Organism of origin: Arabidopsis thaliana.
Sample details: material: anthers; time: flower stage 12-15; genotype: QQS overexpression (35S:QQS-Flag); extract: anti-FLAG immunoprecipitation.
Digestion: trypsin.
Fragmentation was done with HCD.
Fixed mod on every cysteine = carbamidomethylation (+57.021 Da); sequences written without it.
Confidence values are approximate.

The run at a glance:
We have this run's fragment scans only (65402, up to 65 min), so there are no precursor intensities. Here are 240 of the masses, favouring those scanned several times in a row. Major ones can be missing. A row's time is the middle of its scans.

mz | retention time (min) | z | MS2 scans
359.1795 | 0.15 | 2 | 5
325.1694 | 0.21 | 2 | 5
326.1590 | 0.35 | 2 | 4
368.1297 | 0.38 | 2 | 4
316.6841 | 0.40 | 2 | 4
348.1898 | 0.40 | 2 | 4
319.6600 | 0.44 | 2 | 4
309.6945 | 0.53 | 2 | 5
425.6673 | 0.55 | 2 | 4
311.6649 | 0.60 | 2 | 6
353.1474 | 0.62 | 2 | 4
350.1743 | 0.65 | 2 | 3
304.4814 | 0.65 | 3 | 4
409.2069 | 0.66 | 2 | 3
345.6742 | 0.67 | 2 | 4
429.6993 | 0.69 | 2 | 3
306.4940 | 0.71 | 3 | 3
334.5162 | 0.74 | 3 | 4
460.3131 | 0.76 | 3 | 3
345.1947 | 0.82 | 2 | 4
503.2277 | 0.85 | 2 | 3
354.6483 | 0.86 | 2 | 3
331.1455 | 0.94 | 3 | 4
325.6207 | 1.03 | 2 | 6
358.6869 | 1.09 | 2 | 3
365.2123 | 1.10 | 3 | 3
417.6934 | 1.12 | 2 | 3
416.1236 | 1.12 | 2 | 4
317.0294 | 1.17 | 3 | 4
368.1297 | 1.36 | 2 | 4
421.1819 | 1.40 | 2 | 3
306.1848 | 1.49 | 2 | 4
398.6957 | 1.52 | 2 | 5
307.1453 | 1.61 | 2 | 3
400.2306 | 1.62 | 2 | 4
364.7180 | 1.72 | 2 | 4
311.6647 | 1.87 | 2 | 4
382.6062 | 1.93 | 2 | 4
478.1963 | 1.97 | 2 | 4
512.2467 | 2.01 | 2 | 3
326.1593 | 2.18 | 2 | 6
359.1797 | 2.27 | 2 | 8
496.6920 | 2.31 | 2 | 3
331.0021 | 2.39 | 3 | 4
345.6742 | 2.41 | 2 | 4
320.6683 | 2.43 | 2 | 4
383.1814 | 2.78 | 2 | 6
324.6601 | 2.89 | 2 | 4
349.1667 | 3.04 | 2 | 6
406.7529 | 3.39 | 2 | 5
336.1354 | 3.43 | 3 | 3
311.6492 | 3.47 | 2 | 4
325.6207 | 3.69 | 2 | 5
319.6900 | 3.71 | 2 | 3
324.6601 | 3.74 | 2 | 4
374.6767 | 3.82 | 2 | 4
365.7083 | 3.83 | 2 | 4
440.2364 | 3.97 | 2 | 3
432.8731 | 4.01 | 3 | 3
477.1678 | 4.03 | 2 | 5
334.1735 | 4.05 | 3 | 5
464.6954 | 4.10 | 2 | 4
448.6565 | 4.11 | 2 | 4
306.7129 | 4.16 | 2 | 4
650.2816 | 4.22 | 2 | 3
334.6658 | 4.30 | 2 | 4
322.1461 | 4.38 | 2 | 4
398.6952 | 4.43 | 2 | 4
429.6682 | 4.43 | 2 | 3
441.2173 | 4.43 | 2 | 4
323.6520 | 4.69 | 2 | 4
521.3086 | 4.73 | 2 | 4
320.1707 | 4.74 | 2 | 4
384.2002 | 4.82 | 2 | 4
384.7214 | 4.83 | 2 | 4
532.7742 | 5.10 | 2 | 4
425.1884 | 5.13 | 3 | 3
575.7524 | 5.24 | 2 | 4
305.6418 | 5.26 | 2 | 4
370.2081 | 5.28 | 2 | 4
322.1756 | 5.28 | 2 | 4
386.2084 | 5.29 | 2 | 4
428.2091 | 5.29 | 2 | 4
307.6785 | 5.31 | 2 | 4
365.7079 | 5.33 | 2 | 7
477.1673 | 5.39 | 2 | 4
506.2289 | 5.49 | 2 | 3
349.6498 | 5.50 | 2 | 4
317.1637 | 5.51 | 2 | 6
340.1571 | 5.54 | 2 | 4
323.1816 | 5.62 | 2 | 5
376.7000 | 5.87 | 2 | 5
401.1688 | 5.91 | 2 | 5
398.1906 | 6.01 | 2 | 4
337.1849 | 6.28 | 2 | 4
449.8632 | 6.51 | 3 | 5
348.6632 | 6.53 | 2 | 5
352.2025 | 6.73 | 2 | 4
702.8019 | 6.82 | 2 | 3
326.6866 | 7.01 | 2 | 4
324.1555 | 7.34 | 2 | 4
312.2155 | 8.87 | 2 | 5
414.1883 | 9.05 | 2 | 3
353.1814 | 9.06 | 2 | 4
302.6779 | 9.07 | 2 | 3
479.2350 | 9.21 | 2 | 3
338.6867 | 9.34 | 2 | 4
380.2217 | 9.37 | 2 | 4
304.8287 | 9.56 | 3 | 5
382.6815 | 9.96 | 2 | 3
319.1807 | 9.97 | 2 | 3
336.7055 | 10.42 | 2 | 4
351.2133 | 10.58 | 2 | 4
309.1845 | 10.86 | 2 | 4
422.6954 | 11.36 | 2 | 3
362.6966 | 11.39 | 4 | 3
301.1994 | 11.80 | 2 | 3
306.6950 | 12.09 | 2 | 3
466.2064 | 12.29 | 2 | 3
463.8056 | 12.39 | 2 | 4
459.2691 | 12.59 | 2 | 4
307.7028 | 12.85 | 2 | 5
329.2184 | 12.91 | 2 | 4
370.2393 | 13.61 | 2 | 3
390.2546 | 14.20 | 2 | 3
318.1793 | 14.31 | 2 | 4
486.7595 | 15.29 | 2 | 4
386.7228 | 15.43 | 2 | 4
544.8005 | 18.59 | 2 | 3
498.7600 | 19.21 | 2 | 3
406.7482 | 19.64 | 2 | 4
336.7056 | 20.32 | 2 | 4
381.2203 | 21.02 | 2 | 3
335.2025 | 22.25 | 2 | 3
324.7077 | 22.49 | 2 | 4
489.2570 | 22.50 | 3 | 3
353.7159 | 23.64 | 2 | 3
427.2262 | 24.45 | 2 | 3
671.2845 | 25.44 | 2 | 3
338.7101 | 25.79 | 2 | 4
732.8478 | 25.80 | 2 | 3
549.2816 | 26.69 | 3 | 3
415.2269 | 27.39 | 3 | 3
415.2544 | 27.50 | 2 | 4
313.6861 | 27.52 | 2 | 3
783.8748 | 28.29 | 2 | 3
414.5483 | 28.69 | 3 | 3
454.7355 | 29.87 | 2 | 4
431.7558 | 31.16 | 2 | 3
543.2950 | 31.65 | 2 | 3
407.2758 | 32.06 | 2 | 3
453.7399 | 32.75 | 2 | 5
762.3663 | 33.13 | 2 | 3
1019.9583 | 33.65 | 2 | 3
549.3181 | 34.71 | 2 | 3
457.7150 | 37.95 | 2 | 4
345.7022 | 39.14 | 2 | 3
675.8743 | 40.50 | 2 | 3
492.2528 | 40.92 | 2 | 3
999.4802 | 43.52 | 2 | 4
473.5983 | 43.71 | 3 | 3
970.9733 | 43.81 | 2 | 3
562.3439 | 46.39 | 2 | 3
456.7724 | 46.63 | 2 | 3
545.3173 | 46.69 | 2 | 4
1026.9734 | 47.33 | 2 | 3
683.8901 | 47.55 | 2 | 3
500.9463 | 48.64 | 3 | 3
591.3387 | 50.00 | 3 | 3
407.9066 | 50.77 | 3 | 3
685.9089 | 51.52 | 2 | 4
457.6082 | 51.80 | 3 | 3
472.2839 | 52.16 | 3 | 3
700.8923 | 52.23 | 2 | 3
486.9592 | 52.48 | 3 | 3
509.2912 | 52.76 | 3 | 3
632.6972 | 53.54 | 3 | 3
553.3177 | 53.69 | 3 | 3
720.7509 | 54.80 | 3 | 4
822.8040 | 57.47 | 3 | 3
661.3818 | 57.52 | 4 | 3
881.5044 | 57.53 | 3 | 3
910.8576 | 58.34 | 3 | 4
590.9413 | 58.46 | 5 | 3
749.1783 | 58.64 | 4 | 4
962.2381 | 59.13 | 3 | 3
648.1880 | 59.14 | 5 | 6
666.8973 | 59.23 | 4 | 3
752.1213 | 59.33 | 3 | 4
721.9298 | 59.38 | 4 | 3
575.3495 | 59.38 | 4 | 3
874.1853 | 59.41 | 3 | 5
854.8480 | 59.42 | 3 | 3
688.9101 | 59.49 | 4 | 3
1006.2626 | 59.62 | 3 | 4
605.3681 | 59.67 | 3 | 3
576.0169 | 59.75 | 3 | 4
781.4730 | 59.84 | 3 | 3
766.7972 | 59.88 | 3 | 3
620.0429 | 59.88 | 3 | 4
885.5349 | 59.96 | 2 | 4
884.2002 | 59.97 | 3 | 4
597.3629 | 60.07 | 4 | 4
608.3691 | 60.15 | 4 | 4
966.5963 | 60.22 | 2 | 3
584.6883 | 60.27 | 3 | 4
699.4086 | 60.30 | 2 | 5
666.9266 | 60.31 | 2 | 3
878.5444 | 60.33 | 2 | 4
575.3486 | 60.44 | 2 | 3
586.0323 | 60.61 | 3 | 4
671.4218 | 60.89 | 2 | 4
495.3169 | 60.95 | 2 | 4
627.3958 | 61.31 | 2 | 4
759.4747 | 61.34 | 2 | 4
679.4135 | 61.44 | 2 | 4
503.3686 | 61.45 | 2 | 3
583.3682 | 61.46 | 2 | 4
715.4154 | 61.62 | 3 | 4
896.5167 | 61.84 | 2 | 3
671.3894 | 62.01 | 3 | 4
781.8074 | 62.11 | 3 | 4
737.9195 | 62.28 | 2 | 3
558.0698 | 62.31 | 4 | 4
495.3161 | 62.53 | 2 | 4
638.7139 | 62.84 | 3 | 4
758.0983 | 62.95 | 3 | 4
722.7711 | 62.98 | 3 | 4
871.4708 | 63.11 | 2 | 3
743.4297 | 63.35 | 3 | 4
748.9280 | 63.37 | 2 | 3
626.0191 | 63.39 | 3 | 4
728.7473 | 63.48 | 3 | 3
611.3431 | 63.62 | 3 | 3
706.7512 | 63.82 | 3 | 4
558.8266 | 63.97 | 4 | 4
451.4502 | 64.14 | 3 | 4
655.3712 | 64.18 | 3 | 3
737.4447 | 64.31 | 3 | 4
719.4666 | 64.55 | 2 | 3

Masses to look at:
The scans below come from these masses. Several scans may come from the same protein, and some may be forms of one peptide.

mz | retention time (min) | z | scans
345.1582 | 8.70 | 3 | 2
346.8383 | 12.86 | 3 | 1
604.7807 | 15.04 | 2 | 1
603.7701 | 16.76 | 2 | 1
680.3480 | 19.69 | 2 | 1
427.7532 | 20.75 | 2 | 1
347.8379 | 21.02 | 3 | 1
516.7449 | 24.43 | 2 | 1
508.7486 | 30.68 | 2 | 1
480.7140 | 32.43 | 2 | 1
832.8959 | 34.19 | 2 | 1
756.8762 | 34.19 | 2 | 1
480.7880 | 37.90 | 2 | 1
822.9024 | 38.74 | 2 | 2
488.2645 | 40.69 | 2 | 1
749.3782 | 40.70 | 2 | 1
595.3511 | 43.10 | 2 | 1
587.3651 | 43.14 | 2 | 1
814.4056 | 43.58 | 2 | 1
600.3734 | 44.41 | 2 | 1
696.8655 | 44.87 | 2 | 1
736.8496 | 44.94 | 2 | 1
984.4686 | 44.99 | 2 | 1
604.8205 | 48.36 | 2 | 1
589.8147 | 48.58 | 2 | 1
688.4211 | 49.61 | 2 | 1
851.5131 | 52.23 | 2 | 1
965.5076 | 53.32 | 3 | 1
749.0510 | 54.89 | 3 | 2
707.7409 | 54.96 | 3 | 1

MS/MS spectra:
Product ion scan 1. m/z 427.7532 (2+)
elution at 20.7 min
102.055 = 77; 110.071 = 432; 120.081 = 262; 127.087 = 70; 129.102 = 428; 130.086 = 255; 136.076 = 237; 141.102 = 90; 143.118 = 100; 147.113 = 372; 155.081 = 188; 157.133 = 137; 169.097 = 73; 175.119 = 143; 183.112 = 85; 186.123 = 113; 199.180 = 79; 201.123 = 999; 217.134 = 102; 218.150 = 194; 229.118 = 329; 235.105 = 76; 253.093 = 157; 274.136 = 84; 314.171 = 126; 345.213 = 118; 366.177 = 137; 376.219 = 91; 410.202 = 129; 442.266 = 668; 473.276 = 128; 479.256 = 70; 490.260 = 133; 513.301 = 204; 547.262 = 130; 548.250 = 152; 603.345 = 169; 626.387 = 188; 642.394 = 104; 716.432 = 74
Peak annotations:
a2 201.123
y4 442.266
y1-H2O 129.102
y1 147.113
b2 229.118
y1-NH3 130.086
y5 513.301
y6 626.387
y3 345.213
internal AP-CO 141.102
internal AP 169.097
Matches:
  DLLAPPTK, probability 0.99
Protein: Developmentally-regulated G-protein 3 (DRG3, Q9SVA6)

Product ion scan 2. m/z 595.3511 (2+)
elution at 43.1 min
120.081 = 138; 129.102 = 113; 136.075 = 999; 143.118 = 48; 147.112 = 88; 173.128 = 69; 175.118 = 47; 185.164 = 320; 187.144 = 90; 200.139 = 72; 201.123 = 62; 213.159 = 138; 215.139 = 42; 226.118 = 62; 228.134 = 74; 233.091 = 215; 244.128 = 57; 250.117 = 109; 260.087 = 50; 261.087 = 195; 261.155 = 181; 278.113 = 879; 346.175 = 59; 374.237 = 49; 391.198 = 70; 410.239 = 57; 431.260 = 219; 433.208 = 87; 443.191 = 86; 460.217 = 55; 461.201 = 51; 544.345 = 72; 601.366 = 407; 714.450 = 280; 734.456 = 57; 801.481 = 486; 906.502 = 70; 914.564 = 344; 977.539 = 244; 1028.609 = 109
Peak annotations:
a2 185.164
y9 977.539
imm F 120.081
b2 213.159
y8 906.502
y6 734.456
y1 175.118
Matches:
  LVAGDSVIFIR, probability 0.90
Protein: Auxin response factor 8 (ARF8, Q9FGV1)
Likely also present: YNLSLGLGLNK, charge 2, m/z 596.34; its peaks: y1 147.112, y2 261.155, b2 278.113, y3 374.237, b3 391.198, y4 431.260, y5 544.345, y6 601.366, y7 714.450, y8 801.481, y9 914.564, y10 1028.609

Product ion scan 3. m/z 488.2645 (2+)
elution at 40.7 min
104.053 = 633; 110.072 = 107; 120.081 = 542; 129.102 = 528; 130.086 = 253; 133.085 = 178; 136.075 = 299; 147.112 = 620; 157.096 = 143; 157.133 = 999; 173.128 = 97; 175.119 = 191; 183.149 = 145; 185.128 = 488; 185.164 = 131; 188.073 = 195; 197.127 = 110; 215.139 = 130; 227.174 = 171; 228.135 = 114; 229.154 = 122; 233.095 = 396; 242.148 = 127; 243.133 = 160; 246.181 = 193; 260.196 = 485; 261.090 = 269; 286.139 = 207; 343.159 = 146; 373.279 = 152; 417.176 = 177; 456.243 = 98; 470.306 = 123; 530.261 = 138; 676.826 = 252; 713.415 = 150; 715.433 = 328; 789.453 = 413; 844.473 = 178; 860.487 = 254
Peak annotations:
imm M 104.053
y1 147.112
y1-H2O 129.102
y2 260.196
a2 233.095
y6 715.433
b2 261.090
y1-NH3 130.086
y7 844.473
y3 373.279
internal LDN 343.159
internal LDNL 456.243
Matches:
  MELDNLLK, probability 0.90
Protein: ADP-ribosylation factor-like protein 2 (ARL2, Q9ZPX1)

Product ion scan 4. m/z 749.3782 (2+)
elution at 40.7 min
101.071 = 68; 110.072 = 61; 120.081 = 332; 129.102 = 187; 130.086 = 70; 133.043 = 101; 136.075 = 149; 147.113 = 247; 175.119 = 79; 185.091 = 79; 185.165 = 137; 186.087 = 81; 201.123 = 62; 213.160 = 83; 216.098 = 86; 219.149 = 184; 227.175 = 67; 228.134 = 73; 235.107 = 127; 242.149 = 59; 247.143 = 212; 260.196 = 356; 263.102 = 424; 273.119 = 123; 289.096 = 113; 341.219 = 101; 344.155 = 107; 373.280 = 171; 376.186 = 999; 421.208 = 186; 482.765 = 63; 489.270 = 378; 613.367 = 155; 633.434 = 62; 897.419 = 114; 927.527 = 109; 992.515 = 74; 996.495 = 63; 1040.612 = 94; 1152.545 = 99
Peak annotations:
imm F 120.081
b2 247.143
a2 219.149
imm C(cam) 133.043
y9 1152.545
y1 175.119
y8 992.515
imm Q 101.071
Matches:
  VFVCTDQVFLNR, probability 0.90
Protein: Mitochondrial transcription termination factor family protein (AXX17_At1g55220, A0A178WFG8)

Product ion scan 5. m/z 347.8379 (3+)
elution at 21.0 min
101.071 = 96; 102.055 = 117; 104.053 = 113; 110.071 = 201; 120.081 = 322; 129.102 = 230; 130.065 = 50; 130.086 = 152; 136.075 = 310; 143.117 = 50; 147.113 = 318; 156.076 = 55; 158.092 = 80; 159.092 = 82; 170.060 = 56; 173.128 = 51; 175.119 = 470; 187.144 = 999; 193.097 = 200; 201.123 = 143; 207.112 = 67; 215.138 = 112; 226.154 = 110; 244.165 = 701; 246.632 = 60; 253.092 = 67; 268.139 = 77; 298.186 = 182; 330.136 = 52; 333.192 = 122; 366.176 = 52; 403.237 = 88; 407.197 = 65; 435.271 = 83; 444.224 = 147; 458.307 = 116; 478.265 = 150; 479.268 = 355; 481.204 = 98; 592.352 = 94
Peak annotations:
y1 147.113
y1-H2O 129.102
imm H 110.071
y1-NH3 130.086
y3-H2O 444.224
a2 201.123
y2 333.192
imm E 102.055
b4 481.204
imm W 159.092
y6(2+) 407.197
b3 366.176
Matches:
  DLHDVEWK, probability 0.99
Protein: Auxin response factor 8 (ARF8, Q9FGV1)

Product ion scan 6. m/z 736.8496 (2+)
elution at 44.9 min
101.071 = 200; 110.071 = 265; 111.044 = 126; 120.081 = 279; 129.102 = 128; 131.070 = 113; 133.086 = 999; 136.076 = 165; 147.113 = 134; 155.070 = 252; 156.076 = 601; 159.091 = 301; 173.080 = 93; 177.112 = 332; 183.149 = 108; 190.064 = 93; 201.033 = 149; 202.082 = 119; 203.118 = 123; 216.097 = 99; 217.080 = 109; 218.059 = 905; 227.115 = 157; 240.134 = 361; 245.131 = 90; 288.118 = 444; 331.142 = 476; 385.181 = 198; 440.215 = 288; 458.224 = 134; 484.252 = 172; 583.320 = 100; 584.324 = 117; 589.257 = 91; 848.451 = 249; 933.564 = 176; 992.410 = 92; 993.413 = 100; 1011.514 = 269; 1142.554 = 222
Peak annotations:
b2 218.059
b3 331.142
imm F 120.081
y9 1011.514
y8 848.451
y10 1142.554
imm Y 136.076
y1 147.113
y1-H2O 129.102
a2 190.064
internal PSGFAE 589.257
Matches:
  GCIMYLPSGFAEK, probability 0.90
Protein: B3 domain-containing transcription factor VRN1 (VRN1, Q8L3W1) (or a close relative)

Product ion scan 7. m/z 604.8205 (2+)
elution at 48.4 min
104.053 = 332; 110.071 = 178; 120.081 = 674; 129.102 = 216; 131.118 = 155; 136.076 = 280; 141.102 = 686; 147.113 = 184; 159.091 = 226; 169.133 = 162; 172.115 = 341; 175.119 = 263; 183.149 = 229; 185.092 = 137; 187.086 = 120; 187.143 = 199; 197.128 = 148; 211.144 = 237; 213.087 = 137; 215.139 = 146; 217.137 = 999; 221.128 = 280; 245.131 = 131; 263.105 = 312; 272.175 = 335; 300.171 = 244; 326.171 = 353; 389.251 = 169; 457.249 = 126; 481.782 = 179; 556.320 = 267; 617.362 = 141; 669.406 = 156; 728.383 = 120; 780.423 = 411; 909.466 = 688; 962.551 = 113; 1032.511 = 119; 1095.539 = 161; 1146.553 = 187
Peak annotations:
y7 909.466
y6 780.423
a2 272.175
imm Y 136.076
y1 175.119
b2 300.171
imm W 159.091
y3 389.251
y8 1095.539
y5 617.362
Matches:
  IWEYLDLTR, probability 0.99
Protein: Developmentally-regulated G-protein 3 (DRG3, Q9SVA6)

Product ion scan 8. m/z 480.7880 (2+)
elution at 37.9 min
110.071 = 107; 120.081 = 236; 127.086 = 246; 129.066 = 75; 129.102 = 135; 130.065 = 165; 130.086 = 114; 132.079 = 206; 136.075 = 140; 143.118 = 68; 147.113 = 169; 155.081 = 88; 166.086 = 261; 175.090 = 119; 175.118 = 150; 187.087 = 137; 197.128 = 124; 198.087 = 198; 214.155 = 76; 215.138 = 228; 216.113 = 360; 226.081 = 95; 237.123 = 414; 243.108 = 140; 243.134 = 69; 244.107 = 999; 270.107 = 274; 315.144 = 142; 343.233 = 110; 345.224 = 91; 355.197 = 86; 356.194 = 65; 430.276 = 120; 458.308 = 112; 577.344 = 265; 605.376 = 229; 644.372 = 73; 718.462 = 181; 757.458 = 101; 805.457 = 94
Peak annotations:
imm F 120.081
y5 605.376
y6 718.462
y1 175.118
b2 243.108
y4 458.308
b2-NH3 226.081
y3 345.224
b3 356.194
Matches:
  NQLFLGIR, probability 0.90
Protein: Auxin response factor 8 (ARF8, Q9FGV1)

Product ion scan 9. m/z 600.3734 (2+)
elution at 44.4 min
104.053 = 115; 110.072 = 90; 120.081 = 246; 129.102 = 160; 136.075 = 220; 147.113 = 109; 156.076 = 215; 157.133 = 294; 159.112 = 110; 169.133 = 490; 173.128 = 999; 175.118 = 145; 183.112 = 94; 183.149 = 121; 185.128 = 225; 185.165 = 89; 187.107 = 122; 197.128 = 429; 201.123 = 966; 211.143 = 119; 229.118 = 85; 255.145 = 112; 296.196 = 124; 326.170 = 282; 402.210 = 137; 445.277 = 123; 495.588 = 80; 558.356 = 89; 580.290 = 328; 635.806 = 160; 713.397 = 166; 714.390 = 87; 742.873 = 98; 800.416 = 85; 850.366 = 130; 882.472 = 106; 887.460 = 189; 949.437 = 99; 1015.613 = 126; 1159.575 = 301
Peak annotations:
a2 157.133
b2 185.128
y1-H2O 129.102
y10 1015.613
y4 445.277
y1 147.113
y5 558.356
Matches:
  LAGSSLLILANK, probability 0.90
Protein: ADP-ribosylation factor-like protein 2 (ARL2, Q9ZPX1)

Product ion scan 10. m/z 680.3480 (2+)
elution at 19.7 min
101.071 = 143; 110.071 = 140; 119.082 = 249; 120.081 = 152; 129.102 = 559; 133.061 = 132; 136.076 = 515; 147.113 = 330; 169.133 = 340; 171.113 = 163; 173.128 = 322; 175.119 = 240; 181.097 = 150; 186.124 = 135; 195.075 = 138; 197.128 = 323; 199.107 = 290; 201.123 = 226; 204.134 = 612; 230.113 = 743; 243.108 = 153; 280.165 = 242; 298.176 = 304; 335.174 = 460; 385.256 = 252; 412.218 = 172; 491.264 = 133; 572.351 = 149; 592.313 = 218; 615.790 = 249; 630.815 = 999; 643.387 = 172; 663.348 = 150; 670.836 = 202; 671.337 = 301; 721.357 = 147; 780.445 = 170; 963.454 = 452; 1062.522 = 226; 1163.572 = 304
Peak annotations:
y12(2+) 630.815
y2 204.134
y1-H2O 129.102
y3 335.174
y9 963.454
a2 169.133
y1 147.113
b2 197.128
internal TV-CO 173.128
y11 1163.572
b3 298.176
internal PT 199.107
b3-H2O 280.165
y10 1062.522
internal TV 201.123
y6 592.313
internal PTVN 412.218
internal PT-CO 171.113
internal NQ 243.108
internal PT-H2O 181.097
y7 721.357
imm Q 101.071
y2-H2O 186.124
y5 491.264
Matches:
  VPTVNQETGVMGK, probability 0.99
Protein: Molybdenum cofactor sulfurase family protein (T19K24.17, O48588)

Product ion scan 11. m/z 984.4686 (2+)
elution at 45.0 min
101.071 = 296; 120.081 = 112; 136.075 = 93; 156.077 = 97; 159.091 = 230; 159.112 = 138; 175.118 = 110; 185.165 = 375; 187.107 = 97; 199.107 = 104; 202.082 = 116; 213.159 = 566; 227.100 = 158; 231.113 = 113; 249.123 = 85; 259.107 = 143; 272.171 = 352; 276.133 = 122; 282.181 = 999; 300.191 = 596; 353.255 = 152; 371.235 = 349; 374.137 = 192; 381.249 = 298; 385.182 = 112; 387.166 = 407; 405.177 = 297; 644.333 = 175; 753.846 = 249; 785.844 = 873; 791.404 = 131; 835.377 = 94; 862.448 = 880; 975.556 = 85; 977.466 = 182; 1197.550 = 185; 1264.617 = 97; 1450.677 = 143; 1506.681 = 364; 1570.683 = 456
Peak annotations:
y8 862.448
b3-H2O 387.166
b13 1506.681
b3 405.177
imm Q 101.071
b2-H2O 259.107
y13 1450.677
imm F 120.081
y11 1264.617
a2 249.123
Matches:
  EFQIDACEIPTTTDLSK, probability 0.90
Protein: Xyloglucan endotransglucosylase/hydrolase protein 9 (XTH9, Q8LDW9)

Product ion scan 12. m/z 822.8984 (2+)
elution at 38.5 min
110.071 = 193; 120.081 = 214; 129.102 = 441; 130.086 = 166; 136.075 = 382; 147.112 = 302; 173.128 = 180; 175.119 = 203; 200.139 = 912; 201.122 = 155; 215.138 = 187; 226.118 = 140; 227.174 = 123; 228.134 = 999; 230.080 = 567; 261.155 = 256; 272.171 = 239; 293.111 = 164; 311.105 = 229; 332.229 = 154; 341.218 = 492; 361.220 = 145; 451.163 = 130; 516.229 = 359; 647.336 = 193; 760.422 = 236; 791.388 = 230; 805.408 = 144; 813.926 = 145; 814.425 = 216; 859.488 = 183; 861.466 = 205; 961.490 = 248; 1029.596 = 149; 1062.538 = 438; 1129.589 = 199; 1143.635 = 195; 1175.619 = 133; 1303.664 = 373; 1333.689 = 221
Peak annotations:
y10 1062.538
imm Y 136.075
y9 961.490
y7 791.388
b2 311.105
y13 1333.689
y1 175.119
y3 361.220
y11 1175.619
b4-H2O 451.163
Matches:
  YM[Oxidation]GTITGISDLDSVR picked at isotope +1, probability 0.99
Protein: Auxin response factor 8 (ARF8, Q9FGV1)

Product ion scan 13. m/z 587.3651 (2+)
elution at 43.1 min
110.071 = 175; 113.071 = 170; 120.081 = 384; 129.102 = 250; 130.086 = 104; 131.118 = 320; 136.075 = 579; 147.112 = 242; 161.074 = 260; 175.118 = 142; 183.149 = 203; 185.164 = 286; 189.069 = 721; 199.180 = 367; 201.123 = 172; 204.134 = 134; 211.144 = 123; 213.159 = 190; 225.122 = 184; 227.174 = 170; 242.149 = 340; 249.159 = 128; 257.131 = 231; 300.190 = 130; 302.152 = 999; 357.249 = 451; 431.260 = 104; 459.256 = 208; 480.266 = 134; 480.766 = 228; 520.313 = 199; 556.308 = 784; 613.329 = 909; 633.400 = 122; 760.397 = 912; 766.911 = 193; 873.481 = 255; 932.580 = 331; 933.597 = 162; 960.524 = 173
Peak annotations:
imm Y 136.075
y3 357.249
b2 242.149
y8 932.580
y1-H2O 129.102
y1 147.112
y4 520.313
b2-NH3 225.122
internal SLV 300.190
y5 633.400
y1-NH3 130.086
Matches:
  IQSLVIYPIK, probability 0.99
Protein: Molybdenum cofactor sulfurase family protein (T19K24.17, O48588)

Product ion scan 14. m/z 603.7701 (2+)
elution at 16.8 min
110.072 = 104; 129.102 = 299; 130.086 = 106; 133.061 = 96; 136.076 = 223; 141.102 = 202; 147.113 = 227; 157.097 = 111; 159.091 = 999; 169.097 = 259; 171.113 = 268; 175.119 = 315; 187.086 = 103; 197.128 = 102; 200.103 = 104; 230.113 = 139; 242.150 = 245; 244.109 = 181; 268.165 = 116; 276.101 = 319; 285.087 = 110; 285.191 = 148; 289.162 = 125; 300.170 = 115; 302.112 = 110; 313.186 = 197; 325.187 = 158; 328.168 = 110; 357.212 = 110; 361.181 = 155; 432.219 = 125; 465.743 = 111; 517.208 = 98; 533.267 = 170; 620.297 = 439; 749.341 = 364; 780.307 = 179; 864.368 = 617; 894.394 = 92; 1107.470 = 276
Peak annotations:
imm W 159.091
y8 864.368
y6 620.297
y7 749.341
y1 175.119
a2 129.102
y10 1107.470
internal GW 244.109
y5 533.267
y3 361.181
internal TAG 230.113
y4 432.219
b2 157.097
internal WD 302.112
y9-NH3(2+) 517.208
Matches:
  VGWDESTAGER, probability 0.99
Protein: Auxin response factor 8 (ARF8, Q9FGV1) (or a close relative)

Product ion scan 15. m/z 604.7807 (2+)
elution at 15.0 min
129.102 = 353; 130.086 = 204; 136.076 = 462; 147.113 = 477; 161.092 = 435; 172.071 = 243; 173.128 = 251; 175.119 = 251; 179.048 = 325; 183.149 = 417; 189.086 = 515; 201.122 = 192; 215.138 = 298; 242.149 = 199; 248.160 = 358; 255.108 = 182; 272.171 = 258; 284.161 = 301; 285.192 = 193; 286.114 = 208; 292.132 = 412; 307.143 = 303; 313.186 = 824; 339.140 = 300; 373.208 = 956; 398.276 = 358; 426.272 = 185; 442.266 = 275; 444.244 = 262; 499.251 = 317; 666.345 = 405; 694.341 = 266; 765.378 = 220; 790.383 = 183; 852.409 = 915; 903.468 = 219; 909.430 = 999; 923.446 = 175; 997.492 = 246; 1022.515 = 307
Peak annotations:
y8 852.409
y1 147.113
y6 666.345
y2 248.160
y1-H2O 129.102
b6-H2O 339.140
y4-H2O 444.244
b3 172.071
b5 286.114
y1-NH3 130.086
y9 923.446
Matches:
  GGGGGAGEGFDVTK, probability 0.90
Protein: Developmentally-regulated G-protein 3 (DRG3, Q9SVA6)

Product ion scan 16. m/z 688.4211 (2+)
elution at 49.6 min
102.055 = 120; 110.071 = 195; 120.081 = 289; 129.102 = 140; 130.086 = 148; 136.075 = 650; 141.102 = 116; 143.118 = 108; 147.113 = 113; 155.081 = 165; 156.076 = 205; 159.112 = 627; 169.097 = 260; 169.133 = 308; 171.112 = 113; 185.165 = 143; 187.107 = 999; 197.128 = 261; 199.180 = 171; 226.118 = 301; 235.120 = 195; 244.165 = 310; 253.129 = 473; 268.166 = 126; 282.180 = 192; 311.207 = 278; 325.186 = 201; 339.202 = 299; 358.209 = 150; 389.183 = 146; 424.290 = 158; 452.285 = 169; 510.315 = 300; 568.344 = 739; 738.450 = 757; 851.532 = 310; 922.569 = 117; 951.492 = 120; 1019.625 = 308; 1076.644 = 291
Peak annotations:
b2 187.107
y7 738.450
y5 568.344
a2 159.112
y8 851.532
y2 244.165
y10 1019.625
internal GPA 226.118
y10(2+) 510.315
b4-H2O 339.202
y11 1076.644
b2-H2O 169.097
internal PLN 325.186
b3-H2O 282.180
internal PALGL 452.285
internal GP 155.081
y3 358.209
y1-NH3 130.086
y1-H2O 129.102
internal LGP 268.166
y9 922.569
y1 147.113
internal LG 171.112
internal LG-CO 143.118
Matches:
  SVLGPALGLPLNPK, probability 0.99
Protein: Glutathione S-transferase T1 (GSTT1, Q9ZRT5) (or a close relative)

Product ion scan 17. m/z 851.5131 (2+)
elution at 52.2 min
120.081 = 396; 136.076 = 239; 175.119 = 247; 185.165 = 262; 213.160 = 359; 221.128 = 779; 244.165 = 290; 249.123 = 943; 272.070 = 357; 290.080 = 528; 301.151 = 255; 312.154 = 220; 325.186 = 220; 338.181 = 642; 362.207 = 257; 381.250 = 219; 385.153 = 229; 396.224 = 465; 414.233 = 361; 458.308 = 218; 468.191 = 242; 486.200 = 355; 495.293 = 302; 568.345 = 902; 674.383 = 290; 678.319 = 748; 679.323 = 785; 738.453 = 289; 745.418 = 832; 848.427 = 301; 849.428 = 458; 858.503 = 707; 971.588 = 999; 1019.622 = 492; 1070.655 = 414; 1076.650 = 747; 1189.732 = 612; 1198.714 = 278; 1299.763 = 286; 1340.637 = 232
Compared with scan 16, this peptide measures about 326.18 Da heavier. Recurring here: scan 16's y2, y5, y7, y10 and y11.
Peak annotations:
y5 568.345
y11 1076.650
y12 1189.732
y10 1019.622
b4-H2O 396.224
b4 414.233
b2 213.160
b5-H2O 495.293
y2 244.165
y7 738.453
a2 185.165
internal NSV 301.151
internal PLN 325.186
internal LGLP 381.250
Matches:
  VLNSVLGPALGLPLNPK, probability 0.99
Protein: Glutathione S-transferase T1 (GSTT1, Q9ZRT5) (or a close relative)

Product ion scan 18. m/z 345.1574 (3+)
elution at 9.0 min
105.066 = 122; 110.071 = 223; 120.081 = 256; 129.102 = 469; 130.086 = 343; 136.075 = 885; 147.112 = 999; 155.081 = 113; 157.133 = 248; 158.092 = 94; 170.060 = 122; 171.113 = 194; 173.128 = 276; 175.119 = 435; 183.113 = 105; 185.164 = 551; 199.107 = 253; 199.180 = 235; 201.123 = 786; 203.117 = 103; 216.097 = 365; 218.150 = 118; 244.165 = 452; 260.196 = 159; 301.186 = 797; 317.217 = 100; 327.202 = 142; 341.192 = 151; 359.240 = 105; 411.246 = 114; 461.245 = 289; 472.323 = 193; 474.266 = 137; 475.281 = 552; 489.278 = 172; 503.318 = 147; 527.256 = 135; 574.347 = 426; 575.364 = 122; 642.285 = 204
Peak annotations:
y1 147.112
imm Y 136.075
a2 201.123
y1-H2O 129.102
y1-NH3 130.086
imm H 110.071
y6 642.285
y3 341.192
y5 527.256
Matches:
  DLYDADHGK, probability 0.98
Protein: ATP sulfurylase 1, chloroplastic (APS1, Q9LIK9) (or a close relative)

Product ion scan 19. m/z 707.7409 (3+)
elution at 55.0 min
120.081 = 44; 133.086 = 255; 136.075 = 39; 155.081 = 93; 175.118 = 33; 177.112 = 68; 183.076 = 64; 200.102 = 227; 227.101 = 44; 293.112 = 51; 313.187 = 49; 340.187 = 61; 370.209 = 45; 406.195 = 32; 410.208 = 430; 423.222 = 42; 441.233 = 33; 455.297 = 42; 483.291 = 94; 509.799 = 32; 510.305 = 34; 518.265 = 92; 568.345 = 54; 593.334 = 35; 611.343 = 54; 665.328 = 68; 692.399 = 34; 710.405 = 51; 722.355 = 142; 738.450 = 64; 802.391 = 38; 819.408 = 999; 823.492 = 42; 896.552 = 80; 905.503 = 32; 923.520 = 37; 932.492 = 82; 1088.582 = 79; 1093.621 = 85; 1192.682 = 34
Relative to scan 16, the neutral mass is about 745.37 Da heavier. Shared peaks include that scan's y5 and y7. Moved by the same mass: scan 16's b2 to 932.492 (b10 here).
Peak annotations:
b3 200.102
b10 932.492
y7 738.450
y5 568.345
imm Y 136.075
Matches:
  GAAGYVLNSVLGPALGLPLNPK, probability 0.60
Protein: Glutathione S-transferase T1 (GSTT1, Q9ZRT5) (or a close relative), if the peptide is right

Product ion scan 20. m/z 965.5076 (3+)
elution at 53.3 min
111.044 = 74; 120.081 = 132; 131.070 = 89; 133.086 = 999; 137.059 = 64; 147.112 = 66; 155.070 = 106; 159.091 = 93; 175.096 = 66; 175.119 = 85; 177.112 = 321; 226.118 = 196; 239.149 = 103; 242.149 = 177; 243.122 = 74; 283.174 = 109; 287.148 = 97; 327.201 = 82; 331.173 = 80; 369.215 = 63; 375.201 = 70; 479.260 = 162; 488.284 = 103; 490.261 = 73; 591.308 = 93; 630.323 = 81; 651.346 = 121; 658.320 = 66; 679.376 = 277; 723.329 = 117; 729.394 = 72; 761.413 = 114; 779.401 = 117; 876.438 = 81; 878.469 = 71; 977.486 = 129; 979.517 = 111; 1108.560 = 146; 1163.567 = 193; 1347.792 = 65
Peak annotations:
b2 242.149
y9 1108.560
imm F 120.081
y5 651.346
y6 779.401
y8 979.517
y4 488.284
a6 630.323
y8(2+) 490.261
y7 878.469
y1 147.112
b6 658.320
Matches:
  LQMGEVVSTIPTIGFNVETVQYNNIK, probability 0.90
Protein: ADP-ribosylation factor 3 (ARF3, P40940)

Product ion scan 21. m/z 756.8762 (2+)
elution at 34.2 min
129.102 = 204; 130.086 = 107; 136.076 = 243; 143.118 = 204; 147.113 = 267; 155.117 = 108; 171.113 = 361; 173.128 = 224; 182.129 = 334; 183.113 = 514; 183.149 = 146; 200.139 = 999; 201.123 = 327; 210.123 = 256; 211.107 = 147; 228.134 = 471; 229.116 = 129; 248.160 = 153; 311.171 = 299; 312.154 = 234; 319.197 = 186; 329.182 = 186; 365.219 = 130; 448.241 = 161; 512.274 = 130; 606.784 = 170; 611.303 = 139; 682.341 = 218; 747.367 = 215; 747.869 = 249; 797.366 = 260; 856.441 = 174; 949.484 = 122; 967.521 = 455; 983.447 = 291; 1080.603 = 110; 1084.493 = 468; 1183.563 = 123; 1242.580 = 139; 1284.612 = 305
Peak annotations: -
Matches: not identified

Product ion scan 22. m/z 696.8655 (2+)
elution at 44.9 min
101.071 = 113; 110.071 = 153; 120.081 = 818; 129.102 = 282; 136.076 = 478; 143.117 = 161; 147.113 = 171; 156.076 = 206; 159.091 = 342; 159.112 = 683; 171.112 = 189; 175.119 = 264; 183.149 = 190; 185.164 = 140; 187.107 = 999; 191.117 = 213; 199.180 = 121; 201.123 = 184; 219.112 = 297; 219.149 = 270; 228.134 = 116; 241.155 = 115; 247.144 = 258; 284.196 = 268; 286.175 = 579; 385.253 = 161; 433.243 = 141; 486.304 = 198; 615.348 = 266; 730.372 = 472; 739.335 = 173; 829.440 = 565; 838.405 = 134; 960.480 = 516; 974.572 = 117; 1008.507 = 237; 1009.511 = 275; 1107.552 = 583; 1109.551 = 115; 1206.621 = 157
Peak annotations:
b2 187.107
imm F 120.081
a2 159.112
y9 1107.552
b3 286.175
y7 829.440
y8 960.480
y6 730.372
internal VF-CO 219.149
y5 615.348
y1 175.119
internal VF 247.144
y4 486.304
y3 385.253
y10 1206.621
b4 433.243
Matches:
  SVVFMVDETPIR, probability 0.99
Protein: Xyloglucan endotransglucosylase/hydrolase protein 9 (XTH9, Q8LDW9)
Likely also present: GLIVGLVSNAEYR, charge 2, m/z 695.89; its peaks: b2 171.112, b3 284.196, y6 739.335, y7 838.405, y9 1008.507

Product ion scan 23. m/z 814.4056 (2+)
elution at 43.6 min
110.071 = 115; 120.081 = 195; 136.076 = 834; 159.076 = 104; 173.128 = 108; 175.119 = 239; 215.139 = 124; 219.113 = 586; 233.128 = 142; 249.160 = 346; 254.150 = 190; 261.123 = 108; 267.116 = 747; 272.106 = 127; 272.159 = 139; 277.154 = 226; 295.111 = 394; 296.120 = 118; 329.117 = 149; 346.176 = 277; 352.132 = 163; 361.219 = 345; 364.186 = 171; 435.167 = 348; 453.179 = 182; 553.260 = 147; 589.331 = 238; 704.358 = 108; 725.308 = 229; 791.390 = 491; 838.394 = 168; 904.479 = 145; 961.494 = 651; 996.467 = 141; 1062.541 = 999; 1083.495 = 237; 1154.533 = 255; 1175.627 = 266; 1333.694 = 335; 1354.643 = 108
Peak annotations:
y10 1062.541
imm Y 136.076
a2 267.116
y9 961.494
y7 791.390
b2 295.111
b4-H2O 435.167
y3 361.219
y13 1333.694
y11 1175.627
y1 175.119
y5 589.331
internal GTI-H2O 254.150
b4 453.179
b3 352.132
y8 904.479
internal GTI 272.159
internal TI 215.139
y6 704.358
internal GT 159.076
Matches:
  YMGTITGISDLDSVR, probability 0.99
Protein: Auxin response factor 8 (ARF8, Q9FGV1)

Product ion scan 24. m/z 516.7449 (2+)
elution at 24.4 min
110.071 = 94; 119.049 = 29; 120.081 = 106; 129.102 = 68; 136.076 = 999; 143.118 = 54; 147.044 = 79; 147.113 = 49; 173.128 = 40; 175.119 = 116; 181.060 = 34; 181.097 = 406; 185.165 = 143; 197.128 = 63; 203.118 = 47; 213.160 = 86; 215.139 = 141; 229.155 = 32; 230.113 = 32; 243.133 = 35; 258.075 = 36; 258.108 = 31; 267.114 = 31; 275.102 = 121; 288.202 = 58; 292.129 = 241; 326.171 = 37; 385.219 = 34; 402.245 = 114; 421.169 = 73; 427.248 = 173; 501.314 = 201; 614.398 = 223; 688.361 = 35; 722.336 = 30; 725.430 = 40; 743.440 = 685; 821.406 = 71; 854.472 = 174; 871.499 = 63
Peak annotations:
imm F 120.081
y1-H2O 129.102
y1 147.113
y6(2+) 326.171
a2 267.114
Matches:
  M[Oxidation]FSSVFGNK, probability 0.90
Protein: ADP-ribosylation factor 3 (ARF3, P40940)

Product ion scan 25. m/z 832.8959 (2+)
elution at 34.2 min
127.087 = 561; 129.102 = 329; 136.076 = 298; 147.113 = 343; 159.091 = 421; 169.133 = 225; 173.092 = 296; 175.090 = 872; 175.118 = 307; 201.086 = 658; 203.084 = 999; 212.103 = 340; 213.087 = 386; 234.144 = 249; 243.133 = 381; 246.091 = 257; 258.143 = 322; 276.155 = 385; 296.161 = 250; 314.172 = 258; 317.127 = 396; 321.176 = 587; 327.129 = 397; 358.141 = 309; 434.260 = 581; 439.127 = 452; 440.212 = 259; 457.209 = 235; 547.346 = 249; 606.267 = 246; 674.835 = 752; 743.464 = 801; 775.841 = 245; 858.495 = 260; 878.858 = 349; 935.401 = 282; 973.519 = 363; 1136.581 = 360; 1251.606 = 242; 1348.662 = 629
Peak annotations:
b2 203.084
a2 175.090
y7 743.464
y12(2+) 674.835
y12 1348.662
y3 321.176
y4 434.260
internal NPD 327.129
b3 317.127
internal PD 213.087
y9 973.519
y10 1136.581
y1 147.113
internal NP 212.103
y1-H2O 129.102
imm Y 136.076
y8 858.495
internal MN 246.091
y5 547.346
y2 234.144
y11 1251.606
Matches:
  AMNPDYDDPVILSSK, probability 0.99
Protein: Developmentally-regulated G-protein 3 (DRG3, Q9SVA6)

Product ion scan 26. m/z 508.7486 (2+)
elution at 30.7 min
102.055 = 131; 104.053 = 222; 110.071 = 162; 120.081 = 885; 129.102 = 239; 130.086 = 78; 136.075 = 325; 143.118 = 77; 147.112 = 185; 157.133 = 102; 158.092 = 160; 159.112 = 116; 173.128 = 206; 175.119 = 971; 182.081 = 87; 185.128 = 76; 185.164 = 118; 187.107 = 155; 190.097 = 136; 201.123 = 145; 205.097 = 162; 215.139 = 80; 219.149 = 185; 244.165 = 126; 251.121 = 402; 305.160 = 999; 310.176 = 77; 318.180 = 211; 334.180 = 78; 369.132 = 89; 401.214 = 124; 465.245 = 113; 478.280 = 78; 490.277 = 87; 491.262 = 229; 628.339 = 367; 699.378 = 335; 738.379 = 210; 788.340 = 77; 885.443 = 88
Peak annotations:
imm F 120.081
a2 251.121
y1-H2O 129.102
imm M 104.053
y3 318.180
y7 738.379
y1 147.112
y4 465.245
y8 885.443
y1-NH3 130.086
Matches:
  MFSSVFGNK, probability 0.99
Protein: ADP-ribosylation factor 3 (ARF3, P40940)

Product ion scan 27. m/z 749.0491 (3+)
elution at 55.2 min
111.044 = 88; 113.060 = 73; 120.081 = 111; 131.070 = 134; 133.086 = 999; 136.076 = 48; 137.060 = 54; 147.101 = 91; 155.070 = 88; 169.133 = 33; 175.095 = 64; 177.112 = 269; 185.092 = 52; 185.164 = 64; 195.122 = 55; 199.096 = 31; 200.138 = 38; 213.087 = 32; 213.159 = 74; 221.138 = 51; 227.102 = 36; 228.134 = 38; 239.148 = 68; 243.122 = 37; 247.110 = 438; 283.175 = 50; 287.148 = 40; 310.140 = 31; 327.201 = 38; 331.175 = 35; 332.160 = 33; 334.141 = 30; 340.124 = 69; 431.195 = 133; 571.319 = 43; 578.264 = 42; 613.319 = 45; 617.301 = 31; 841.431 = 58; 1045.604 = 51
Peak annotations:
y2 247.110
y4 431.195
imm F 120.081
b2 213.159
a2 185.164
b8 841.431
b6 613.319
y5 578.264
internal FPS 332.160
y3 334.141
Matches:
  VLEDGVLDPETTVVSIFPSPM, probability 0.90
Protein: ATP sulfurylase 1, chloroplastic (APS1, Q9LIK9) (or a close relative)

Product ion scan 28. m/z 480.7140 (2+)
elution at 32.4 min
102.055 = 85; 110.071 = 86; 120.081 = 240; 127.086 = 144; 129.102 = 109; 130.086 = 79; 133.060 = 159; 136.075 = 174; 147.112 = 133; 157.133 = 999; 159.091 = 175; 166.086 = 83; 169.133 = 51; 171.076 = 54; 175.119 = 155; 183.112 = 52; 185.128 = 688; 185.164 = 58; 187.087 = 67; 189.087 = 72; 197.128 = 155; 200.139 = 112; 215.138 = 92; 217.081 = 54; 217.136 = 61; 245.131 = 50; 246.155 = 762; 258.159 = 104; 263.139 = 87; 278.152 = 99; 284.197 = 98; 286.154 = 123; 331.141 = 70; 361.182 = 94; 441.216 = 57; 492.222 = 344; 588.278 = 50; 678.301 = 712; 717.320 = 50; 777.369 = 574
Peak annotations:
imm F 120.081
imm W 159.091
y2 263.139
imm H 110.071
y1 166.086
a2 189.087
b2 217.081
Matches:
  TDWSHAPF, probability 0.30
  SIGDM[Oxidation]YMK, probability 0.20
The evidence is split between these peptides.
Protein: Xyloglucan endotransglucosylase/hydrolase protein 9 (XTH9, Q8LDW9), if the peptide is right

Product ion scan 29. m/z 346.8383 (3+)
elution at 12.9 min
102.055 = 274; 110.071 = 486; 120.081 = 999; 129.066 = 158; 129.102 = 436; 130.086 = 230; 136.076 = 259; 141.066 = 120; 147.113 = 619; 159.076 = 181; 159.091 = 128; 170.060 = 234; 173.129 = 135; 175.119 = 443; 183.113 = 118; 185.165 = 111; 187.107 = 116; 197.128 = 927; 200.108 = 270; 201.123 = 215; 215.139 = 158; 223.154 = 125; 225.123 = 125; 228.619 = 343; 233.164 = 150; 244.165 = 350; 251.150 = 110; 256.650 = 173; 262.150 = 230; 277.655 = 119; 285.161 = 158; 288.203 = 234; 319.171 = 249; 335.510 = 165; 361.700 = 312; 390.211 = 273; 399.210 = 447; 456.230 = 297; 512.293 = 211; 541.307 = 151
Peak annotations:
imm F 120.081
imm H 110.071
y1 175.119
imm E 102.055
imm Y 136.076
y2 288.203
y4(2+) 277.655
Matches:
  FSSYHELR, probability 0.90
Protein: Auxin response factor 8 (ARF8, Q9FGV1) (or a close relative)

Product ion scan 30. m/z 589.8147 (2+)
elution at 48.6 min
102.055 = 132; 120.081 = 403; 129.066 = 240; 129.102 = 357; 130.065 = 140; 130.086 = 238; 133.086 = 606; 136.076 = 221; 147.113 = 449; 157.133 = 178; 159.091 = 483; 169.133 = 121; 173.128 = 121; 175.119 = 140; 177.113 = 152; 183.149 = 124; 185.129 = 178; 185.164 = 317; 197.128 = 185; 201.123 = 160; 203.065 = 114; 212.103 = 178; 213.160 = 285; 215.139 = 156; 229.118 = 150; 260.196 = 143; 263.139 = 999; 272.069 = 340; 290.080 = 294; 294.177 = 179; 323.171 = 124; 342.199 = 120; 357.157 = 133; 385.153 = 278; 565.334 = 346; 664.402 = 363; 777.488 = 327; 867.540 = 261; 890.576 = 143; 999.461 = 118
Peak annotations:
imm W 159.091
y1 147.113
imm F 120.081
y1-H2O 129.102
y1-NH3 130.086
Matches:
  SGWQLVFVDK, probability 0.40
Protein: Auxin response factor 8 (ARF8, Q9FGV1), if the peptide is right
Likely also present: ECIIVGTLFK, charge 2, m/z 590.33; its peaks: b2 290.080, y5 565.334, y6 664.402, y7 777.488, y8 890.576

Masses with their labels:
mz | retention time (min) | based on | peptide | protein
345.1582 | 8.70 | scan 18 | DLYDADHGK | APS1 (or a close relative)
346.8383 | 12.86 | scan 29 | FSSYHELR | ARF8 (or a close relative)
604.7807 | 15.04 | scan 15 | GGGGGAGEGFDVTK | DRG3
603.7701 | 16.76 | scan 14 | VGWDESTAGER | ARF8 (or a close relative)
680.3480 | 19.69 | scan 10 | VPTVNQETGVMGK | T19K24.17
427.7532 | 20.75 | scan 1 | DLLAPPTK | DRG3
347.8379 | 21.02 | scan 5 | DLHDVEWK | ARF8
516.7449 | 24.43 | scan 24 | M[Oxidation]FSSVFGNK | ARF3
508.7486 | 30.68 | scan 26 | MFSSVFGNK | ARF3
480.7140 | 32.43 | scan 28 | TDWSHAPF (only a guess) | XTH9, if the peptide is right
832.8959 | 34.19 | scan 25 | AMNPDYDDPVILSSK | DRG3
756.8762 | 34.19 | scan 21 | unlabelled | -
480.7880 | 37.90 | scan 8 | NQLFLGIR | ARF8
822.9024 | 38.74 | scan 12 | YM[Oxidation]GTITGISDLDSVR picked at isotope +1 | ARF8
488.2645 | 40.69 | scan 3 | MELDNLLK | ARL2
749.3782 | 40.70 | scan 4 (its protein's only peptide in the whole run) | VFVCTDQVFLNR | Mitochondrial transcription termination factor family protein (A0A178WFG8) (rests on one peptide)
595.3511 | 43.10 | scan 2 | LVAGDSVIFIR | ARF8
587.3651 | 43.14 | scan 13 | IQSLVIYPIK | T19K24.17
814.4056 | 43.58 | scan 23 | YMGTITGISDLDSVR | ARF8
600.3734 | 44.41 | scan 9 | LAGSSLLILANK | ARL2
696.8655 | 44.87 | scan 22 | SVVFMVDETPIR | XTH9
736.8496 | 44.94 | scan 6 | GCIMYLPSGFAEK | VRN1 (or a close relative)
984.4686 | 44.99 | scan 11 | EFQIDACEIPTTTDLSK | XTH9
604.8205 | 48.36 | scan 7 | IWEYLDLTR | DRG3
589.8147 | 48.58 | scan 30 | SGWQLVFVDK (only a guess) | ARF8, if the peptide is right
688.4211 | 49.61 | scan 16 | SVLGPALGLPLNPK | GSTT1 (or a close relative)
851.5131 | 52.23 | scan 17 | VLNSVLGPALGLPLNPK | GSTT1 (or a close relative)
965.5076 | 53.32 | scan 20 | LQMGEVVSTIPTIGFNVETVQYNNIK | ARF3
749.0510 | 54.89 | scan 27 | VLEDGVLDPETTVVSIFPSPM | APS1 (or a close relative)
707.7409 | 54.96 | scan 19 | GAAGYVLNSVLGPALGLPLNPK (uncertain) | GSTT1 (or a close relative), if the peptide is right

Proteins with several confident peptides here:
- Scans 1, 7, 15 and 25: 4 peptides of Developmentally-regulated G-protein 3 (DRG3, Q9SVA6). These scans cover residues 41-62, 286-294 and 301-315 of its 369 residues.
- Scans 2, 5, 8, 12, 14, 23 and 29: 6 peptides of Auxin response factor 8 (ARF8, Q9FGV1). These scans cover residues 170-177, 204-214, 218-225, 311-325, 336-346 and 725-732 of its 811 residues. 2 of the peptides could also come from a close relative. Scan 30 may belong here too.
- Scans 3 and 9: 2 peptides of ADP-ribosylation factor-like protein 2 (ARL2, Q9ZPX1). These scans cover residues 104-111 and 115-126 of its 185 residues.
- Scans 10 and 13: 2 peptides of Molybdenum cofactor sulfurase family protein (T19K24.17, O48588). These scans cover residues 7-16 and 227-239 of its 308 residues.
- Scans 11 and 22: 2 peptides of Xyloglucan endotransglucosylase/hydrolase protein 9 (XTH9, Q8LDW9). These scans cover residues 154-165 and 217-233 of its 290 residues. Scan 28 may belong here too.
- Scans 16 and 17: 2 peptides of Glutathione S-transferase T1 (GSTT1, Q9ZRT5). These scans cover residues 116-132 of its 245 residues. Each could also come from a close relative. Scan 19 may belong here too.
- Scans 18 and 27: 2 peptides of ATP sulfurylase 1, chloroplastic (APS1, Q9LIK9). These scans cover residues 303-323 and 363-371 of its 463 residues. Each could also come from a close relative.
- Scans 20, 24 and 26: 2 peptides of ADP-ribosylation factor 3 (ARF3, P40940). These scans cover residues 8-16 and 37-62 of its 182 residues.